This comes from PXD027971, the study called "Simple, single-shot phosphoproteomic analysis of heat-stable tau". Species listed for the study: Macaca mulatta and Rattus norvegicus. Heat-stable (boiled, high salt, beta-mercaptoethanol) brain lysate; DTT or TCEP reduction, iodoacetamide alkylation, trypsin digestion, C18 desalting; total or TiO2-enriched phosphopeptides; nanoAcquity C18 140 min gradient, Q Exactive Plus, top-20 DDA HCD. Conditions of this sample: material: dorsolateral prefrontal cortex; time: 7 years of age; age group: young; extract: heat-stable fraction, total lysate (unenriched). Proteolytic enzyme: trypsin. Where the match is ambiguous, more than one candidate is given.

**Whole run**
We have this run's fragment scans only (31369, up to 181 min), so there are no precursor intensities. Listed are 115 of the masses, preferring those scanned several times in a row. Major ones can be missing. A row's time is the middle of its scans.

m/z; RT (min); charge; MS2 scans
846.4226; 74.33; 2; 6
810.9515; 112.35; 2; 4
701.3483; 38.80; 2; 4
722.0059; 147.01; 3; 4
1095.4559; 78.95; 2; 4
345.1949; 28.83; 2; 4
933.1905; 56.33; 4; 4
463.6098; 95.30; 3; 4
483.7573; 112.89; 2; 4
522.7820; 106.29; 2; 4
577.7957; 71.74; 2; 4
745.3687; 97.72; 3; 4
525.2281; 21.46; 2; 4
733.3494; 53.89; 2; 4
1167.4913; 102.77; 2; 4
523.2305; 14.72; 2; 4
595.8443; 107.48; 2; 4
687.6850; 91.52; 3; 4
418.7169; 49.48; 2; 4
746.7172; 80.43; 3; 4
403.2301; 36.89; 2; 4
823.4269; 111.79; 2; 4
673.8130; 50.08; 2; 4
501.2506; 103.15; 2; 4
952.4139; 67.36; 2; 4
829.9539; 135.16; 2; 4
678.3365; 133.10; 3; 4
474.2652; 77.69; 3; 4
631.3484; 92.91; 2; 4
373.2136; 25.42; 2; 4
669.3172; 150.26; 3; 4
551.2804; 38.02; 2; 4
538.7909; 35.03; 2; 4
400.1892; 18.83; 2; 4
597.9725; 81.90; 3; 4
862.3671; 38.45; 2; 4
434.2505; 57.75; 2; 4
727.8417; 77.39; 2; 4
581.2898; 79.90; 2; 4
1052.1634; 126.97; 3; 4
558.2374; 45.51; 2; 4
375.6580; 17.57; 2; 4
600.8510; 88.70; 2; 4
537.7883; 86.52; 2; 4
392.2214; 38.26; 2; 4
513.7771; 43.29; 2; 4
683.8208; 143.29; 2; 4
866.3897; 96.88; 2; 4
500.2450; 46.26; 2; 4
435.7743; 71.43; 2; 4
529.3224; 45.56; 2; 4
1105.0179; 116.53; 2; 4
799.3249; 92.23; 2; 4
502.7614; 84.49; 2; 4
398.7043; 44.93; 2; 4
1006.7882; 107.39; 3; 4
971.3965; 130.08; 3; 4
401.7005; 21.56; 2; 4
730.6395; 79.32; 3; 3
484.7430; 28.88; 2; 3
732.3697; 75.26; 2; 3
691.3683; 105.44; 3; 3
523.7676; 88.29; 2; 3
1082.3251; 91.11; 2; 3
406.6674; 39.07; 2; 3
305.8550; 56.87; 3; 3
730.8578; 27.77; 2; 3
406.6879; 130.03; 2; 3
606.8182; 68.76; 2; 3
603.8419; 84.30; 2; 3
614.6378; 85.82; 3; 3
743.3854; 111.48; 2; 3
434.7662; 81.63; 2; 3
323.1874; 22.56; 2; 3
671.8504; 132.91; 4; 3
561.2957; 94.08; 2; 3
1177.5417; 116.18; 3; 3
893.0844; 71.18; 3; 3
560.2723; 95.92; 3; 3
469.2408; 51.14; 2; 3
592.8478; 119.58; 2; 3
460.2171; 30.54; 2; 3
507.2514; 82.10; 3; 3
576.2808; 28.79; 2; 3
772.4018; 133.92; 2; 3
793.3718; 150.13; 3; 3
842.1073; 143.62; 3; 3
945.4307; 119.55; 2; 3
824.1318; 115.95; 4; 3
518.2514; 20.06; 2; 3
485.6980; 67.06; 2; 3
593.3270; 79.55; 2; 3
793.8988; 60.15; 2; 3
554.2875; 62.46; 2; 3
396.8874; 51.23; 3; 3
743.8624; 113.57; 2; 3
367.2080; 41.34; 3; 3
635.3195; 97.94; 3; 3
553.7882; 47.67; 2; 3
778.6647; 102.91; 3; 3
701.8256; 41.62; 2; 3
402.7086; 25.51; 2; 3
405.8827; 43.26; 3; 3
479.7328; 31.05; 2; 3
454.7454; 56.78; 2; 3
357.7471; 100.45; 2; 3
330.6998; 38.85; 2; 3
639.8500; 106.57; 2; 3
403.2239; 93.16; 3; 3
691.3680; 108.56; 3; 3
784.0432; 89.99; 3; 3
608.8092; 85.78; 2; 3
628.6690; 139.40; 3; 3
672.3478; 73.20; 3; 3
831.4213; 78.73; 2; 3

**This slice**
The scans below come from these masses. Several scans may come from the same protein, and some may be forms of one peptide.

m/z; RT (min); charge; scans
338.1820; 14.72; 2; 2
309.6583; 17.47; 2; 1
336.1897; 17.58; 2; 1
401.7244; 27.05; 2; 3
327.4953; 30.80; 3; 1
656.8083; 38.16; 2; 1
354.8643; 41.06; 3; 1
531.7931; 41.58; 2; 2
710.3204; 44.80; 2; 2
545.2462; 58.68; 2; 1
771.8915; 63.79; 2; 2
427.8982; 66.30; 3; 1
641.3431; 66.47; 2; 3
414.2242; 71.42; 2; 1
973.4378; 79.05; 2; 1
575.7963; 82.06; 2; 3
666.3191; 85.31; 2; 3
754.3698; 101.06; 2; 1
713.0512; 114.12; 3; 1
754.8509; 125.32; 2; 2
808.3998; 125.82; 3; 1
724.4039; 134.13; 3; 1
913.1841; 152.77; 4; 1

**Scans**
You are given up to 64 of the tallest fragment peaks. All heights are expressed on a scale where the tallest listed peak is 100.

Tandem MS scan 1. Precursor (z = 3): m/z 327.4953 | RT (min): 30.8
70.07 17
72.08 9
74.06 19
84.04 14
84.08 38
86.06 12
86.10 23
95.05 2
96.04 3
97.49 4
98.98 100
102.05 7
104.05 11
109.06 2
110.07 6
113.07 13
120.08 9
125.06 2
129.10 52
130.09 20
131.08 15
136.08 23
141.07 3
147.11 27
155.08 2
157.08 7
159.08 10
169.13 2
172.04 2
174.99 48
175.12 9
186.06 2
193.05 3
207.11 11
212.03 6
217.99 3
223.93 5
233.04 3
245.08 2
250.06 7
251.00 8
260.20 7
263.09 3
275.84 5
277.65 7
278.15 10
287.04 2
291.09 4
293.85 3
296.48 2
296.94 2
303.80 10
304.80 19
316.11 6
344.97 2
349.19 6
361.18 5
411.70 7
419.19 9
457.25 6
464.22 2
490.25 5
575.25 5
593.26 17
Sequence: GTTKEDAMK - 99%
Source protein: Acyl-CoA-binding protein (DBI, A0A1D5QGH2)
Matched peaks:
y1-18	129.10
immonium K-17	84.08
y1	147.11
y1-17	130.09
y1^2	74.06
y5	593.26
a2	131.08
immonium E-18	84.04
immonium M	104.05
y2	278.15
b2	159.08
immonium E	102.05
y7^2	411.70
y3	349.19
EDA internal	316.11
y6^2	361.18
y5-18	575.25
b2-18	141.07
y4	464.22

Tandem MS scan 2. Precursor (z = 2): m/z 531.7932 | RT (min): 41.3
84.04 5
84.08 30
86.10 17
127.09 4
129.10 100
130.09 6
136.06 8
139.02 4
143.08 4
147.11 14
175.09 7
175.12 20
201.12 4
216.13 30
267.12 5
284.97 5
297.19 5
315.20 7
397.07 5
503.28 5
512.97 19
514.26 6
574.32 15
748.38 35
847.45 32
Sequence: SKVGSTENIK - 90%
Source protein: Microtubule-associated protein (MAP4, F7BEU8)
Matched peaks:
y1-18	129.10
y7	748.38
y8	847.45
immonium K-17	84.08
b2	216.13
immonium L/I	86.10
y1	147.11
b3	315.20
y1-17	130.09
b3-18	297.19
y4	503.28
immonium E-18	84.04

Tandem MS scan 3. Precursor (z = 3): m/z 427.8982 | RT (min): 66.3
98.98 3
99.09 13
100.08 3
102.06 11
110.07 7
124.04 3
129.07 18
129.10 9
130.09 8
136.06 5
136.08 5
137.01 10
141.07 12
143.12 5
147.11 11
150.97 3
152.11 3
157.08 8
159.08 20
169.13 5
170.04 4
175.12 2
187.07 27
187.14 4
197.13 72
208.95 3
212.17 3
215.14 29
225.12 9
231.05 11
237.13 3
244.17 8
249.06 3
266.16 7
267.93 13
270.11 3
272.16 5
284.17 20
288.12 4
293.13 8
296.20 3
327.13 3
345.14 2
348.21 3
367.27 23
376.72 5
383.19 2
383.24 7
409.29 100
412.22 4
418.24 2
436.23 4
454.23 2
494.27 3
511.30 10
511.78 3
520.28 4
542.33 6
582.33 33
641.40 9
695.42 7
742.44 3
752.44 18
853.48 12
Sequence: EIGETGLAQVHK - 99%
Source protein: Neurocan core protein (NCAN, A0A5F7ZUP0)
Matched peaks:
y5	582.33
a2	215.14
y2	284.17
y7	752.44
y8	853.48
y1	147.11
a1	102.06
y4	511.30
y1-18	129.10
b2-18	225.12
y1-17	130.09
y3	383.24
y2-18	266.16
y6	695.42
immonium H	110.07
y7^2	376.72
a3	272.16
y10^2	520.28
GET internal	288.12
AQVH internal	436.23
y6^2	348.21
GET-18 internal	270.11
y4-17	494.27
y8-18^2	418.24
GETG internal	345.14

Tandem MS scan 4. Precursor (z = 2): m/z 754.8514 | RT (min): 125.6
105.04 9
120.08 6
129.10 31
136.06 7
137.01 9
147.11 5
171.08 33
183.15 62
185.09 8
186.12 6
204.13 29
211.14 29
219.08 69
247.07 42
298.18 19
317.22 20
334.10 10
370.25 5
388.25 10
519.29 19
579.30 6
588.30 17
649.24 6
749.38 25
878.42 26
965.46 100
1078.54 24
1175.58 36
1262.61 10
Sequence: DMSPLSETEMALGK - 99%
Source protein: Microtubule-associated protein (MAP4, F7BEU8)
Matched peaks:
y9	965.46
a2	219.08
PL-28 internal	183.15
b2	247.07
y11	1175.58
y1-18	129.10
PL internal	211.14
y2	204.13
y8	878.42
y7	749.38
y10	1078.54
y3	317.22
y5	519.29
SPL internal	298.18
y11^2	588.30
y12	1262.61
y4	388.25
b3	334.10
SP internal	185.09
y2-18	186.12
y11-18^2	579.30
y1	147.11

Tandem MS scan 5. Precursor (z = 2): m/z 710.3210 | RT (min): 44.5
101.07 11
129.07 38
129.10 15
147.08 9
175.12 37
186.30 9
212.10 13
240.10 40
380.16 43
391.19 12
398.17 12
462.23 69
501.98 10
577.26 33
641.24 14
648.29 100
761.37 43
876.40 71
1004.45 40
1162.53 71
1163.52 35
Sequence: EQGTQDIADASER - 99%
Source protein: Neurocan core protein (NCAN, A0A5F7ZUP0)
Matched peaks:
y6	648.29
y11	1162.53
y8	876.40
y4	462.23
y7	761.37
y9	1004.45
b2-18	240.10
y1	175.12
y5	577.26
b6-18	641.24
b4-18	398.17
y3	391.19
immonium Q	101.07

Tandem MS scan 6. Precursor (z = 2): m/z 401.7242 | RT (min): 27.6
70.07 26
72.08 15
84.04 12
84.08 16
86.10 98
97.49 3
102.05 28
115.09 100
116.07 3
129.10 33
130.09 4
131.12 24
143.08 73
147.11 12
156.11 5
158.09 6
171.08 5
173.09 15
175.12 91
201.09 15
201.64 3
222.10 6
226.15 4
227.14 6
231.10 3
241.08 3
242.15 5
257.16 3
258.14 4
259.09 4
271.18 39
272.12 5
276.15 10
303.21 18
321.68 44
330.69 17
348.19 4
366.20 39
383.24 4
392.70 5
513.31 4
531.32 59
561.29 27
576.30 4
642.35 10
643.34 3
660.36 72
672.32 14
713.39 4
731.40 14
Sequence: AAEEVKR - 80%
Source protein: Acyl-CoA-binding protein (DBI, A0A1D5QGH2), if the peptide is right
Matched peaks:
a2	115.09
y1	175.12
b2	143.08
y5	660.36
y4	531.32
y5-18^2	321.68
y6^2	366.20
immonium E	102.05
y2	303.21
y5^2	330.69
immonium K-17	84.08
immonium V	72.08
AE-28 internal	173.09
AE internal	201.09
y6	731.40
immonium E-18	84.04
y5-18	642.35
y1-17	158.09
b3	272.12
y4-18	513.31
y6-18	713.39
EE internal	259.09
EE-18 internal	241.08
y5-17	643.34
y4-18^2	257.16
EE-28 internal	231.10

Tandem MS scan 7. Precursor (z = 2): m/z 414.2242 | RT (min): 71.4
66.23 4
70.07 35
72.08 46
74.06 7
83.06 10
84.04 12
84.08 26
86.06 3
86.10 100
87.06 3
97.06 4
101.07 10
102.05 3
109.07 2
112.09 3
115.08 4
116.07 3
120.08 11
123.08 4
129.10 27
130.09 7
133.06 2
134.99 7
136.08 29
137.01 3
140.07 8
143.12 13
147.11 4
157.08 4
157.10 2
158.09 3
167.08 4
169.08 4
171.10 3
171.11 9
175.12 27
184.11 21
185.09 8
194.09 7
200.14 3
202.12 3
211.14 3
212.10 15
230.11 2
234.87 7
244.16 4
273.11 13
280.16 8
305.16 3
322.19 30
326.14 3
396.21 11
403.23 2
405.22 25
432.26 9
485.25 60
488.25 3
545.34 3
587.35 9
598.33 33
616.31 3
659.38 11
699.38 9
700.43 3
Sequence: GATYIFR - 85%
Source protein: Receptor-type tyrosine-protein phosphatase F (Ptprf, Q64604, Rattus norvegicus)
Matched peaks:
immonium L/I	86.10
y4	598.33
y2	322.19
immonium Y	136.08
y1	175.12
prec-18^2	405.22
b3-18	212.10
immonium F	120.08
a2	101.07
y5	699.38
immonium T	74.06
y2-17	305.16
immonium R-17	112.09
b5-18	488.25
y1-17	158.09
a3	202.12
b3	230.11

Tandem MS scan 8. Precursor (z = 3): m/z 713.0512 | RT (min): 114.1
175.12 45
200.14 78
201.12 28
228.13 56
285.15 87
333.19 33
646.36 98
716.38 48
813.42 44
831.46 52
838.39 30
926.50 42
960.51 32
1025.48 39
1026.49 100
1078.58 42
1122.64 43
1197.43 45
Sequence: KGTVLC[Carbamidomethyl]GPPPAVENASLIGTR - 90%
Source protein: Neurocan core protein (NCAN, A0A5F7ZUP0)
Matched peaks:
y8	831.46
b7	716.38
y1	175.12
b8	813.42
b11	1078.58
y3	333.19
y9	960.51

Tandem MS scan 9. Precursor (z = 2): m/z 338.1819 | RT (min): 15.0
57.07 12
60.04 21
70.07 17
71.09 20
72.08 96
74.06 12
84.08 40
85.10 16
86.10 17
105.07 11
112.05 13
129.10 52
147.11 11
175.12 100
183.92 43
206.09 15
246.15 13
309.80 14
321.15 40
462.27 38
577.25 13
Sequence: unassigned

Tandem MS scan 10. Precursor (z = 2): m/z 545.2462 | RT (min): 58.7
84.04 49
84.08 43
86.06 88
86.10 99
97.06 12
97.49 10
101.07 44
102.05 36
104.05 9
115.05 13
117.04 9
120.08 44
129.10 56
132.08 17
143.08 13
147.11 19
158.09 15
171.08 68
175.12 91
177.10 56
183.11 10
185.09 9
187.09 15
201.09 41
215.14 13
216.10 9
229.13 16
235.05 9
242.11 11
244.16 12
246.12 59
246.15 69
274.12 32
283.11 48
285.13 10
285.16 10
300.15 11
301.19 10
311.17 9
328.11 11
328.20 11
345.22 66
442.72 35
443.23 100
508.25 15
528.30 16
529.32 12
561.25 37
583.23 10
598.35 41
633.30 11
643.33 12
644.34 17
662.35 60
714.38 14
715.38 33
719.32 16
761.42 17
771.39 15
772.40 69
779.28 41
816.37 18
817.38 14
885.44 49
Sequence: unknown

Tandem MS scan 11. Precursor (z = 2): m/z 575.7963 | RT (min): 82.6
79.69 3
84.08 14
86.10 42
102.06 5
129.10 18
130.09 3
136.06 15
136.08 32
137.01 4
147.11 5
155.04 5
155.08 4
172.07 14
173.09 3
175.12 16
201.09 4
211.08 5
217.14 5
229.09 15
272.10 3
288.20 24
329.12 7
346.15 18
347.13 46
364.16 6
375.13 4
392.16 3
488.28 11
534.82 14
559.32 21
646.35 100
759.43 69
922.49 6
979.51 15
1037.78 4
Sequence: not identified

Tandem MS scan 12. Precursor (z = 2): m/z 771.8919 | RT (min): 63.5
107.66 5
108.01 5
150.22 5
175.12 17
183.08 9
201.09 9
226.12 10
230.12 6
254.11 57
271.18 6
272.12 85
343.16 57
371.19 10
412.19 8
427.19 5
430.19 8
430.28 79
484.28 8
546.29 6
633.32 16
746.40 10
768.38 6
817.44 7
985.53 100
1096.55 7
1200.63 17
Sequence: [Acetyl]-ASAASQPAALSAEQAK - 99%
Source protein: Protein C10 (C11H12orf57, F6SIQ2)
Matched peaks:
y10	985.53
b3	272.12
b4	343.16
b3-18	254.11
y12	1200.63
y6	633.32
y7	746.40
QP internal	226.12
b2-18	183.08
b2	201.09
b5	430.19
b5-18	412.19
y8	817.44
y11-17	1096.55
SAA internal	230.12
y5	546.29

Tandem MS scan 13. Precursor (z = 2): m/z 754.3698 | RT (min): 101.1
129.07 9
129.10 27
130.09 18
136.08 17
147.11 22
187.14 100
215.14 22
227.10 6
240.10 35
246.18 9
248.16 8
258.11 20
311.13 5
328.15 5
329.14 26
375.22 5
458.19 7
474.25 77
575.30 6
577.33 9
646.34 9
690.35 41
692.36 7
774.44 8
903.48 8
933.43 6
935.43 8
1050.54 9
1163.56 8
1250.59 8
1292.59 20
Sequence: [Acetyl]-SQAEFEKAAEEVK - 99%
Source protein: a variant or close relative of Acyl-CoA-binding protein (DBI, A0A1D5QGH2)
Matched peaks:
b2-18	240.10
y1-18	129.10
b3	329.14
y1	147.11
b2	258.11
y1-17	130.09
y2	246.18
y6	646.34
y9	1050.54
y8	903.48
y7	774.44
b4	458.19
y5	575.30
b8	933.43
b3-18	311.13
y3	375.22

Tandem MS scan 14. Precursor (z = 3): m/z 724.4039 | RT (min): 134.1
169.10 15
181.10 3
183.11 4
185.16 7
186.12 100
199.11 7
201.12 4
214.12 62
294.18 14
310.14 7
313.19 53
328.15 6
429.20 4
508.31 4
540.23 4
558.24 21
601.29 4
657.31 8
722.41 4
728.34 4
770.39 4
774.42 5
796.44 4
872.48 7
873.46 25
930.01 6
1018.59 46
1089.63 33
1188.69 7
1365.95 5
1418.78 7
Sequence: NVVLPTETEVAPAKDVTLFK - 99%
Source protein: Microtubule-associated protein (MAP4, F7BEU8)
Matched peaks:
a2	186.12
b2	214.12
b3	313.19
y9	1018.59
y10	1089.63
y16^2	873.46
PTETE internal	558.24
AP internal	169.10
y2	294.18
PTETEV internal	657.31
PTE-18 internal	310.14
y13	1418.78
PT internal	199.11
y11	1188.69
y17^2	930.01
PTE internal	328.15
y14^2	774.42
y6	722.41
VT internal	201.12
PTET internal	429.20
y4	508.31
VT-18 internal	183.11
PT-18 internal	181.10

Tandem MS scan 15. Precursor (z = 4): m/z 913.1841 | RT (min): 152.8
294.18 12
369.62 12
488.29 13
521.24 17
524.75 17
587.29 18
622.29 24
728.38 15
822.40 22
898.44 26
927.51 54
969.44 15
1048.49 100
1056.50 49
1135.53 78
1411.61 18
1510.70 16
Sequence: GISEDSHLESLQDVGQSAAPTFMISPETVTGMGEK at M+1 - 60%
Source protein: Microtubule-associated protein (MAP4, F7BEU8), if the peptide is right
Matched peaks:
y10	1048.49
y11	1135.53
y17^2	898.44
y6	622.29
y8	822.40
b13	1411.61
y5	521.24
y10^2	524.75
b14	1510.70

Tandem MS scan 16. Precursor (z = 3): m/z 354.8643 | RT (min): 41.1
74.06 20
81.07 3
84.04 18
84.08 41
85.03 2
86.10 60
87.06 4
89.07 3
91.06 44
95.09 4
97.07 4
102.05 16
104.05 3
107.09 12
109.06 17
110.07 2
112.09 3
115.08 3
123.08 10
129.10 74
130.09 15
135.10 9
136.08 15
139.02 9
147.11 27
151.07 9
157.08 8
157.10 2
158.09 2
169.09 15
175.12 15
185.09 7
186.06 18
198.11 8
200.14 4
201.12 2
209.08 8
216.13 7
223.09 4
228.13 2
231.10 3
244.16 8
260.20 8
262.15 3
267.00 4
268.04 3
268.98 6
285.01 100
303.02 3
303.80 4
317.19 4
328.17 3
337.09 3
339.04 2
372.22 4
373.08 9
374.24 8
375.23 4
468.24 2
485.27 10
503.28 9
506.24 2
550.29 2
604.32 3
The same neutral mass as scan 2, at another charge and at about the same time. Shared peaks include scan 2's b2, y1 and y4.
Sequence: SKVGSTENIK - 99%
Source protein: Microtubule-associated protein (MAP4, F7BEU8)
Matched peaks:
y1-18	129.10
immonium L/I	86.10
immonium K-17	84.08
y1	147.11
y1^2	74.06
immonium E-18	84.04
immonium E	102.05
y1-17	130.09
y4-18	485.27
y4	503.28
y3	374.24
y2	260.20
b2	216.13
b4	372.22
immonium N	87.06
y5	604.32

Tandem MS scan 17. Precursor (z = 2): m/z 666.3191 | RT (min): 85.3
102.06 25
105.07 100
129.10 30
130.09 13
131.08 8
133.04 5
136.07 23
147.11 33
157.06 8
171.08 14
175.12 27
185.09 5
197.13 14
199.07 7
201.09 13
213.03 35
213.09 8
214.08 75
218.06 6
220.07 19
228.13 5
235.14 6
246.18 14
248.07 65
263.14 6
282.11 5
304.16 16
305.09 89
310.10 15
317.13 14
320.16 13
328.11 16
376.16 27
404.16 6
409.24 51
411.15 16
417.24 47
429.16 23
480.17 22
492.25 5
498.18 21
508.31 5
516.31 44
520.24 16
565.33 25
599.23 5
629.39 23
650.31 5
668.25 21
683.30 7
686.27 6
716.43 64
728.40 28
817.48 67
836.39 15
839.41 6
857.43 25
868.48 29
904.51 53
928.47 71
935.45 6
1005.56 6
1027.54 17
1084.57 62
Sequence: SC[Carbamidomethyl]GVAEYGVYVK - 99%
Source protein: Peptidase S1 domain-containing protein (EGK_12957, G7NQN4)
Matched peaks:
b3	305.09
y8	928.47
b2	248.07
y10	1084.57
y3	409.24
y1	147.11
y1-18	129.10
y6	728.40
a4	376.16
immonium E	102.06
y5	565.33
y7	857.43
immonium Y	136.07
a2	220.07
y9	1027.54
C[Carbamidomethyl]GV internal	317.13
y2	246.18
y1-17	130.09
YGV internal	320.16
b4	404.16
immonium C(cam)	133.04
GVA internal	228.13
y4	508.31

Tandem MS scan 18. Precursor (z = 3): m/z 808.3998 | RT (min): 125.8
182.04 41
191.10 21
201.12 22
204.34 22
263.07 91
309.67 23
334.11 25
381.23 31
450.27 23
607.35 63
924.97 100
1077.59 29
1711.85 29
Sequence: DM[Oxidation]AQLPETEMALGKDVAPYTVK - 60%
Source protein: Microtubule-associated protein (MAP4, F7BEU8), if the peptide is right
Matched peaks:
y17^2	924.97
b2	263.07
y5	607.35
y10	1077.59
b3	334.11
TV internal	201.12

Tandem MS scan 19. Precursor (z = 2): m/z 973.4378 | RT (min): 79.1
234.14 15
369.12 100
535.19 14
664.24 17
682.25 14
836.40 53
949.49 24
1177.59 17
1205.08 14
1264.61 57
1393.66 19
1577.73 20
Sequence: [Gln->pyro-Glu]-QPC[Carbamidomethyl]PSESDIITEEDKSK - 90%
Source protein: PC4 and SFRS1-interacting protein (PSIP1, F6W6Z6)
Matched peaks:
b3	369.12
y11	1264.61
y7	836.40
y8	949.49
y14	1577.73
y12	1393.66
y10	1177.59
b6-18	664.24
y2	234.14
b6	682.25
b5-18	535.19

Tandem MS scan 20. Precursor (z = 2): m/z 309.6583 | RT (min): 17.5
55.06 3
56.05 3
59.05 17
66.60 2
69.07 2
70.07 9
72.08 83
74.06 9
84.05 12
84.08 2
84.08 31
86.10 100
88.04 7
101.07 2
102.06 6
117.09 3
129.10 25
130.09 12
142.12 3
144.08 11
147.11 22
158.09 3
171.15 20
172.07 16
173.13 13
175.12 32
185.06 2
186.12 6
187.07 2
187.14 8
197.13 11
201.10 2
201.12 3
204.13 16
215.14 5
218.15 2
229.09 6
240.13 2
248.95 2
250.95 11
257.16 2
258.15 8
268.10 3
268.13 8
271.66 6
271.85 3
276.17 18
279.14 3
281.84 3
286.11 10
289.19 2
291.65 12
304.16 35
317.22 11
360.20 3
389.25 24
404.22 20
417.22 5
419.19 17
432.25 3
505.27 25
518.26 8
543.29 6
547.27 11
Sequence: not identified

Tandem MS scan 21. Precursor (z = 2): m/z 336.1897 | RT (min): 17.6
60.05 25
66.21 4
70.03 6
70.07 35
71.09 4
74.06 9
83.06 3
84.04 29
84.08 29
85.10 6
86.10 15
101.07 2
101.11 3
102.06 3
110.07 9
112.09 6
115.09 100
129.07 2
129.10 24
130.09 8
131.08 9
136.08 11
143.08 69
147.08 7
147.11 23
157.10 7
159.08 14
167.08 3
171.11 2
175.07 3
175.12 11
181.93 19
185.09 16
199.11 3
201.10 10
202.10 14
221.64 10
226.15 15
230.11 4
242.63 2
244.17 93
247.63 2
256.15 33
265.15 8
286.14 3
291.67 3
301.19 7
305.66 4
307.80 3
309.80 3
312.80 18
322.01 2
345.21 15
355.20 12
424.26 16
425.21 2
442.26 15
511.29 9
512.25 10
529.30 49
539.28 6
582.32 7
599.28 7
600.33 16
Sequence: AASPTPK - 99%
Source protein: Zinc finger piccolo-type domain-containing protein (EGK_11633, G7MIM0)
Matched peaks:
a2	115.09
y2	244.17
b2	143.08
y5	529.30
immonium P	70.07
y5-18^2	256.15
immonium K-17	84.08
immonium S	60.05
y1-18	129.10
y1	147.11
y4-18	424.26
SP internal	185.09
y6	600.33
y3	345.21
y2-18	226.15
y4	442.26
AS internal	159.08
y4^2	221.64
immonium T	74.06
AS-28 internal	131.08
y5-18	511.29
y1-17	130.09
y5^2	265.15
y6-18	582.32
SP-28 internal	157.10
b3	230.11
immonium K	101.11
PT internal	199.11
y6-18^2	291.67
SP-18 internal	167.08
PT-28 internal	171.11

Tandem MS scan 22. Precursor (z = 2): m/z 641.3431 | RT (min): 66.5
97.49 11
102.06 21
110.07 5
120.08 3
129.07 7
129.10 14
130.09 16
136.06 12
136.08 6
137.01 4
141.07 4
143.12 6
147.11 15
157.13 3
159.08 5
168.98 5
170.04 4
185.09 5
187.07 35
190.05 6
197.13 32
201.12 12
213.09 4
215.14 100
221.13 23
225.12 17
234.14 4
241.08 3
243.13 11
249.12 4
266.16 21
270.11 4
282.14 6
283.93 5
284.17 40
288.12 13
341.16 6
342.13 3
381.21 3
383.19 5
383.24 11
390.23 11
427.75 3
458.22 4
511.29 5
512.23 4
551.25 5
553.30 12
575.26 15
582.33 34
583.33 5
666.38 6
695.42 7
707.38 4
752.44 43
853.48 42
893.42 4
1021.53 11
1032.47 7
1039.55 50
Same neutral mass as scan 3, at another charge and at about the same time. Shared peaks include that scan's y1, y2, y3, y4, y5, y6, y7 and y8.
Sequence: EIGETGLAQVHK - 99%
Source protein: Neurocan core protein (NCAN, A0A5F7ZUP0)
Matched peaks:
a2	215.14
y10	1039.55
y7	752.44
y8	853.48
y2	284.17
GE internal	187.07
y5	582.33
y2-18	266.16
a1	102.06
b2-18	225.12
y1-17	130.09
y1	147.11
y1-18	129.10
GET internal	288.12
b2	243.13
y3	383.24
y10-18	1021.53
y6	695.42
b3-18	282.14
y4	511.29
immonium H	110.07
TG internal	159.08
b5-18	512.23
TG-18 internal	141.07
GET-18 internal	270.11

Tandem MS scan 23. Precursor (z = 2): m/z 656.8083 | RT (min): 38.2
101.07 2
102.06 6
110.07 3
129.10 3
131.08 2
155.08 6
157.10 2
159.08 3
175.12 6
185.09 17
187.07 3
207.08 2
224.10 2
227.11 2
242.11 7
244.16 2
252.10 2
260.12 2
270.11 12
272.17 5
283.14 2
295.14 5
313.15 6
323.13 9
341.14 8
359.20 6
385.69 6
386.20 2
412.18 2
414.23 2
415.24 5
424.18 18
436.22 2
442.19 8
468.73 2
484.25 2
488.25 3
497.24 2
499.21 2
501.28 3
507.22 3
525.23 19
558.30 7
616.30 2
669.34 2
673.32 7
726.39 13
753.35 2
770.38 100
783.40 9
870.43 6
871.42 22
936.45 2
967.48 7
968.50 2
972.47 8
Sequence: [Gln->pyro-Glu]-QASATTPGQESPR - 99%
Source protein: Zinc finger piccolo-type domain-containing protein (EGK_11633, G7MIM0)
Matched peaks:
y7	770.38
y8	871.42
b6-18	525.23
b5-18	424.18
SP internal	185.09
b3	270.11
b4-18	323.13
y9	972.47
b4	341.14
b5	442.19
y6	673.32
a3	242.11
immonium E	102.06
a2	155.08
y1	175.12
y3	359.20
y7^2	385.69
a4	313.15
y2	272.17
y4	488.25
AS internal	159.08
b3-18	252.10
AS-28 internal	131.08
SAT internal	260.12
y7-17	753.35
y5	616.30
PGQES internal	499.21
PGQE internal	412.18
y8^2	436.22
SP-28 internal	157.10
PGQ internal	283.14
immonium Q	101.07

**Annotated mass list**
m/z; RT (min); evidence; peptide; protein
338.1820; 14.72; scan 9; no label; -
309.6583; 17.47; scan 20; no label; -
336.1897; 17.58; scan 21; AASPTPK; Zinc finger piccolo-type domain-containing protein (G7MIM0)
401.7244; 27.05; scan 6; AAEEVKR (uncertain); DBI, if the peptide is right
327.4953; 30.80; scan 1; GTTKEDAMK; DBI
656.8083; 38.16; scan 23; [Gln->pyro-Glu]-QASATTPGQESPR; Zinc finger piccolo-type domain-containing protein (G7MIM0)
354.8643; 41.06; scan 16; SKVGSTENIK; MAP4
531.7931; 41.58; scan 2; SKVGSTENIK; MAP4
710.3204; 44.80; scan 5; EQGTQDIADASER; NCAN
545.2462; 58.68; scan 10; no label; -
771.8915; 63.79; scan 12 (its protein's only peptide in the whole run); [Acetyl]-ASAASQPAALSAEQAK; C11H12orf57 (rests on one peptide)
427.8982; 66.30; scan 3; EIGETGLAQVHK; NCAN
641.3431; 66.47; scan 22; EIGETGLAQVHK; NCAN
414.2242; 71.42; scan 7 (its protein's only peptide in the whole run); GATYIFR; Ptprf (rests on one peptide)
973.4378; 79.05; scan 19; [Gln->pyro-Glu]-QPC[Carbamidomethyl]PSESDIITEEDKSK; PSIP1
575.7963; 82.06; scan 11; no label; -
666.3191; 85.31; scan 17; SC[Carbamidomethyl]GVAEYGVYVK; Peptidase S1 domain-containing protein (G7NQN4)
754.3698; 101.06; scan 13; [Acetyl]-SQAEFEKAAEEVK; a variant or close relative of DBI
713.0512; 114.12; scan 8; KGTVLC[Carbamidomethyl]GPPPAVENASLIGTR; NCAN
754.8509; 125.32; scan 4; DMSPLSETEMALGK; MAP4
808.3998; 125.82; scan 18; DM[Oxidation]AQLPETEMALGKDVAPYTVK (uncertain); MAP4, if the peptide is right
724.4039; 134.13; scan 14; NVVLPTETEVAPAKDVTLFK; MAP4
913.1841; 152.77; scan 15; GISEDSHLESLQDVGQSAAPTFMISPETVTGMGEK at M+1 (uncertain); MAP4, if the peptide is right

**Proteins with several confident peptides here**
- Scans 1 and 13: 2 peptides of Acyl-CoA-binding protein (DBI, A0A1D5QGH2) or of its close relatives. Scan 6 may belong here too.
- Scans 2, 4, 14 and 16: 3 peptides of Microtubule-associated protein (MAP4, F7BEU8). These scans cover residues 342-361, 488-501 and 2065-2074 of its 2279 residues. Scans 15 and 18 may belong here too.
- Scans 3, 5, 8 and 22: 3 peptides of Neurocan core protein (NCAN, A0A5F7ZUP0). These scans cover residues 23-35, 707-718 and 1209-1229 of its 1320 residues.
- Scans 21 and 23: 2 peptides of Zinc finger piccolo-type domain-containing protein (EGK_11633, G7MIM0). These scans cover residues 63-82 of its 4131 residues.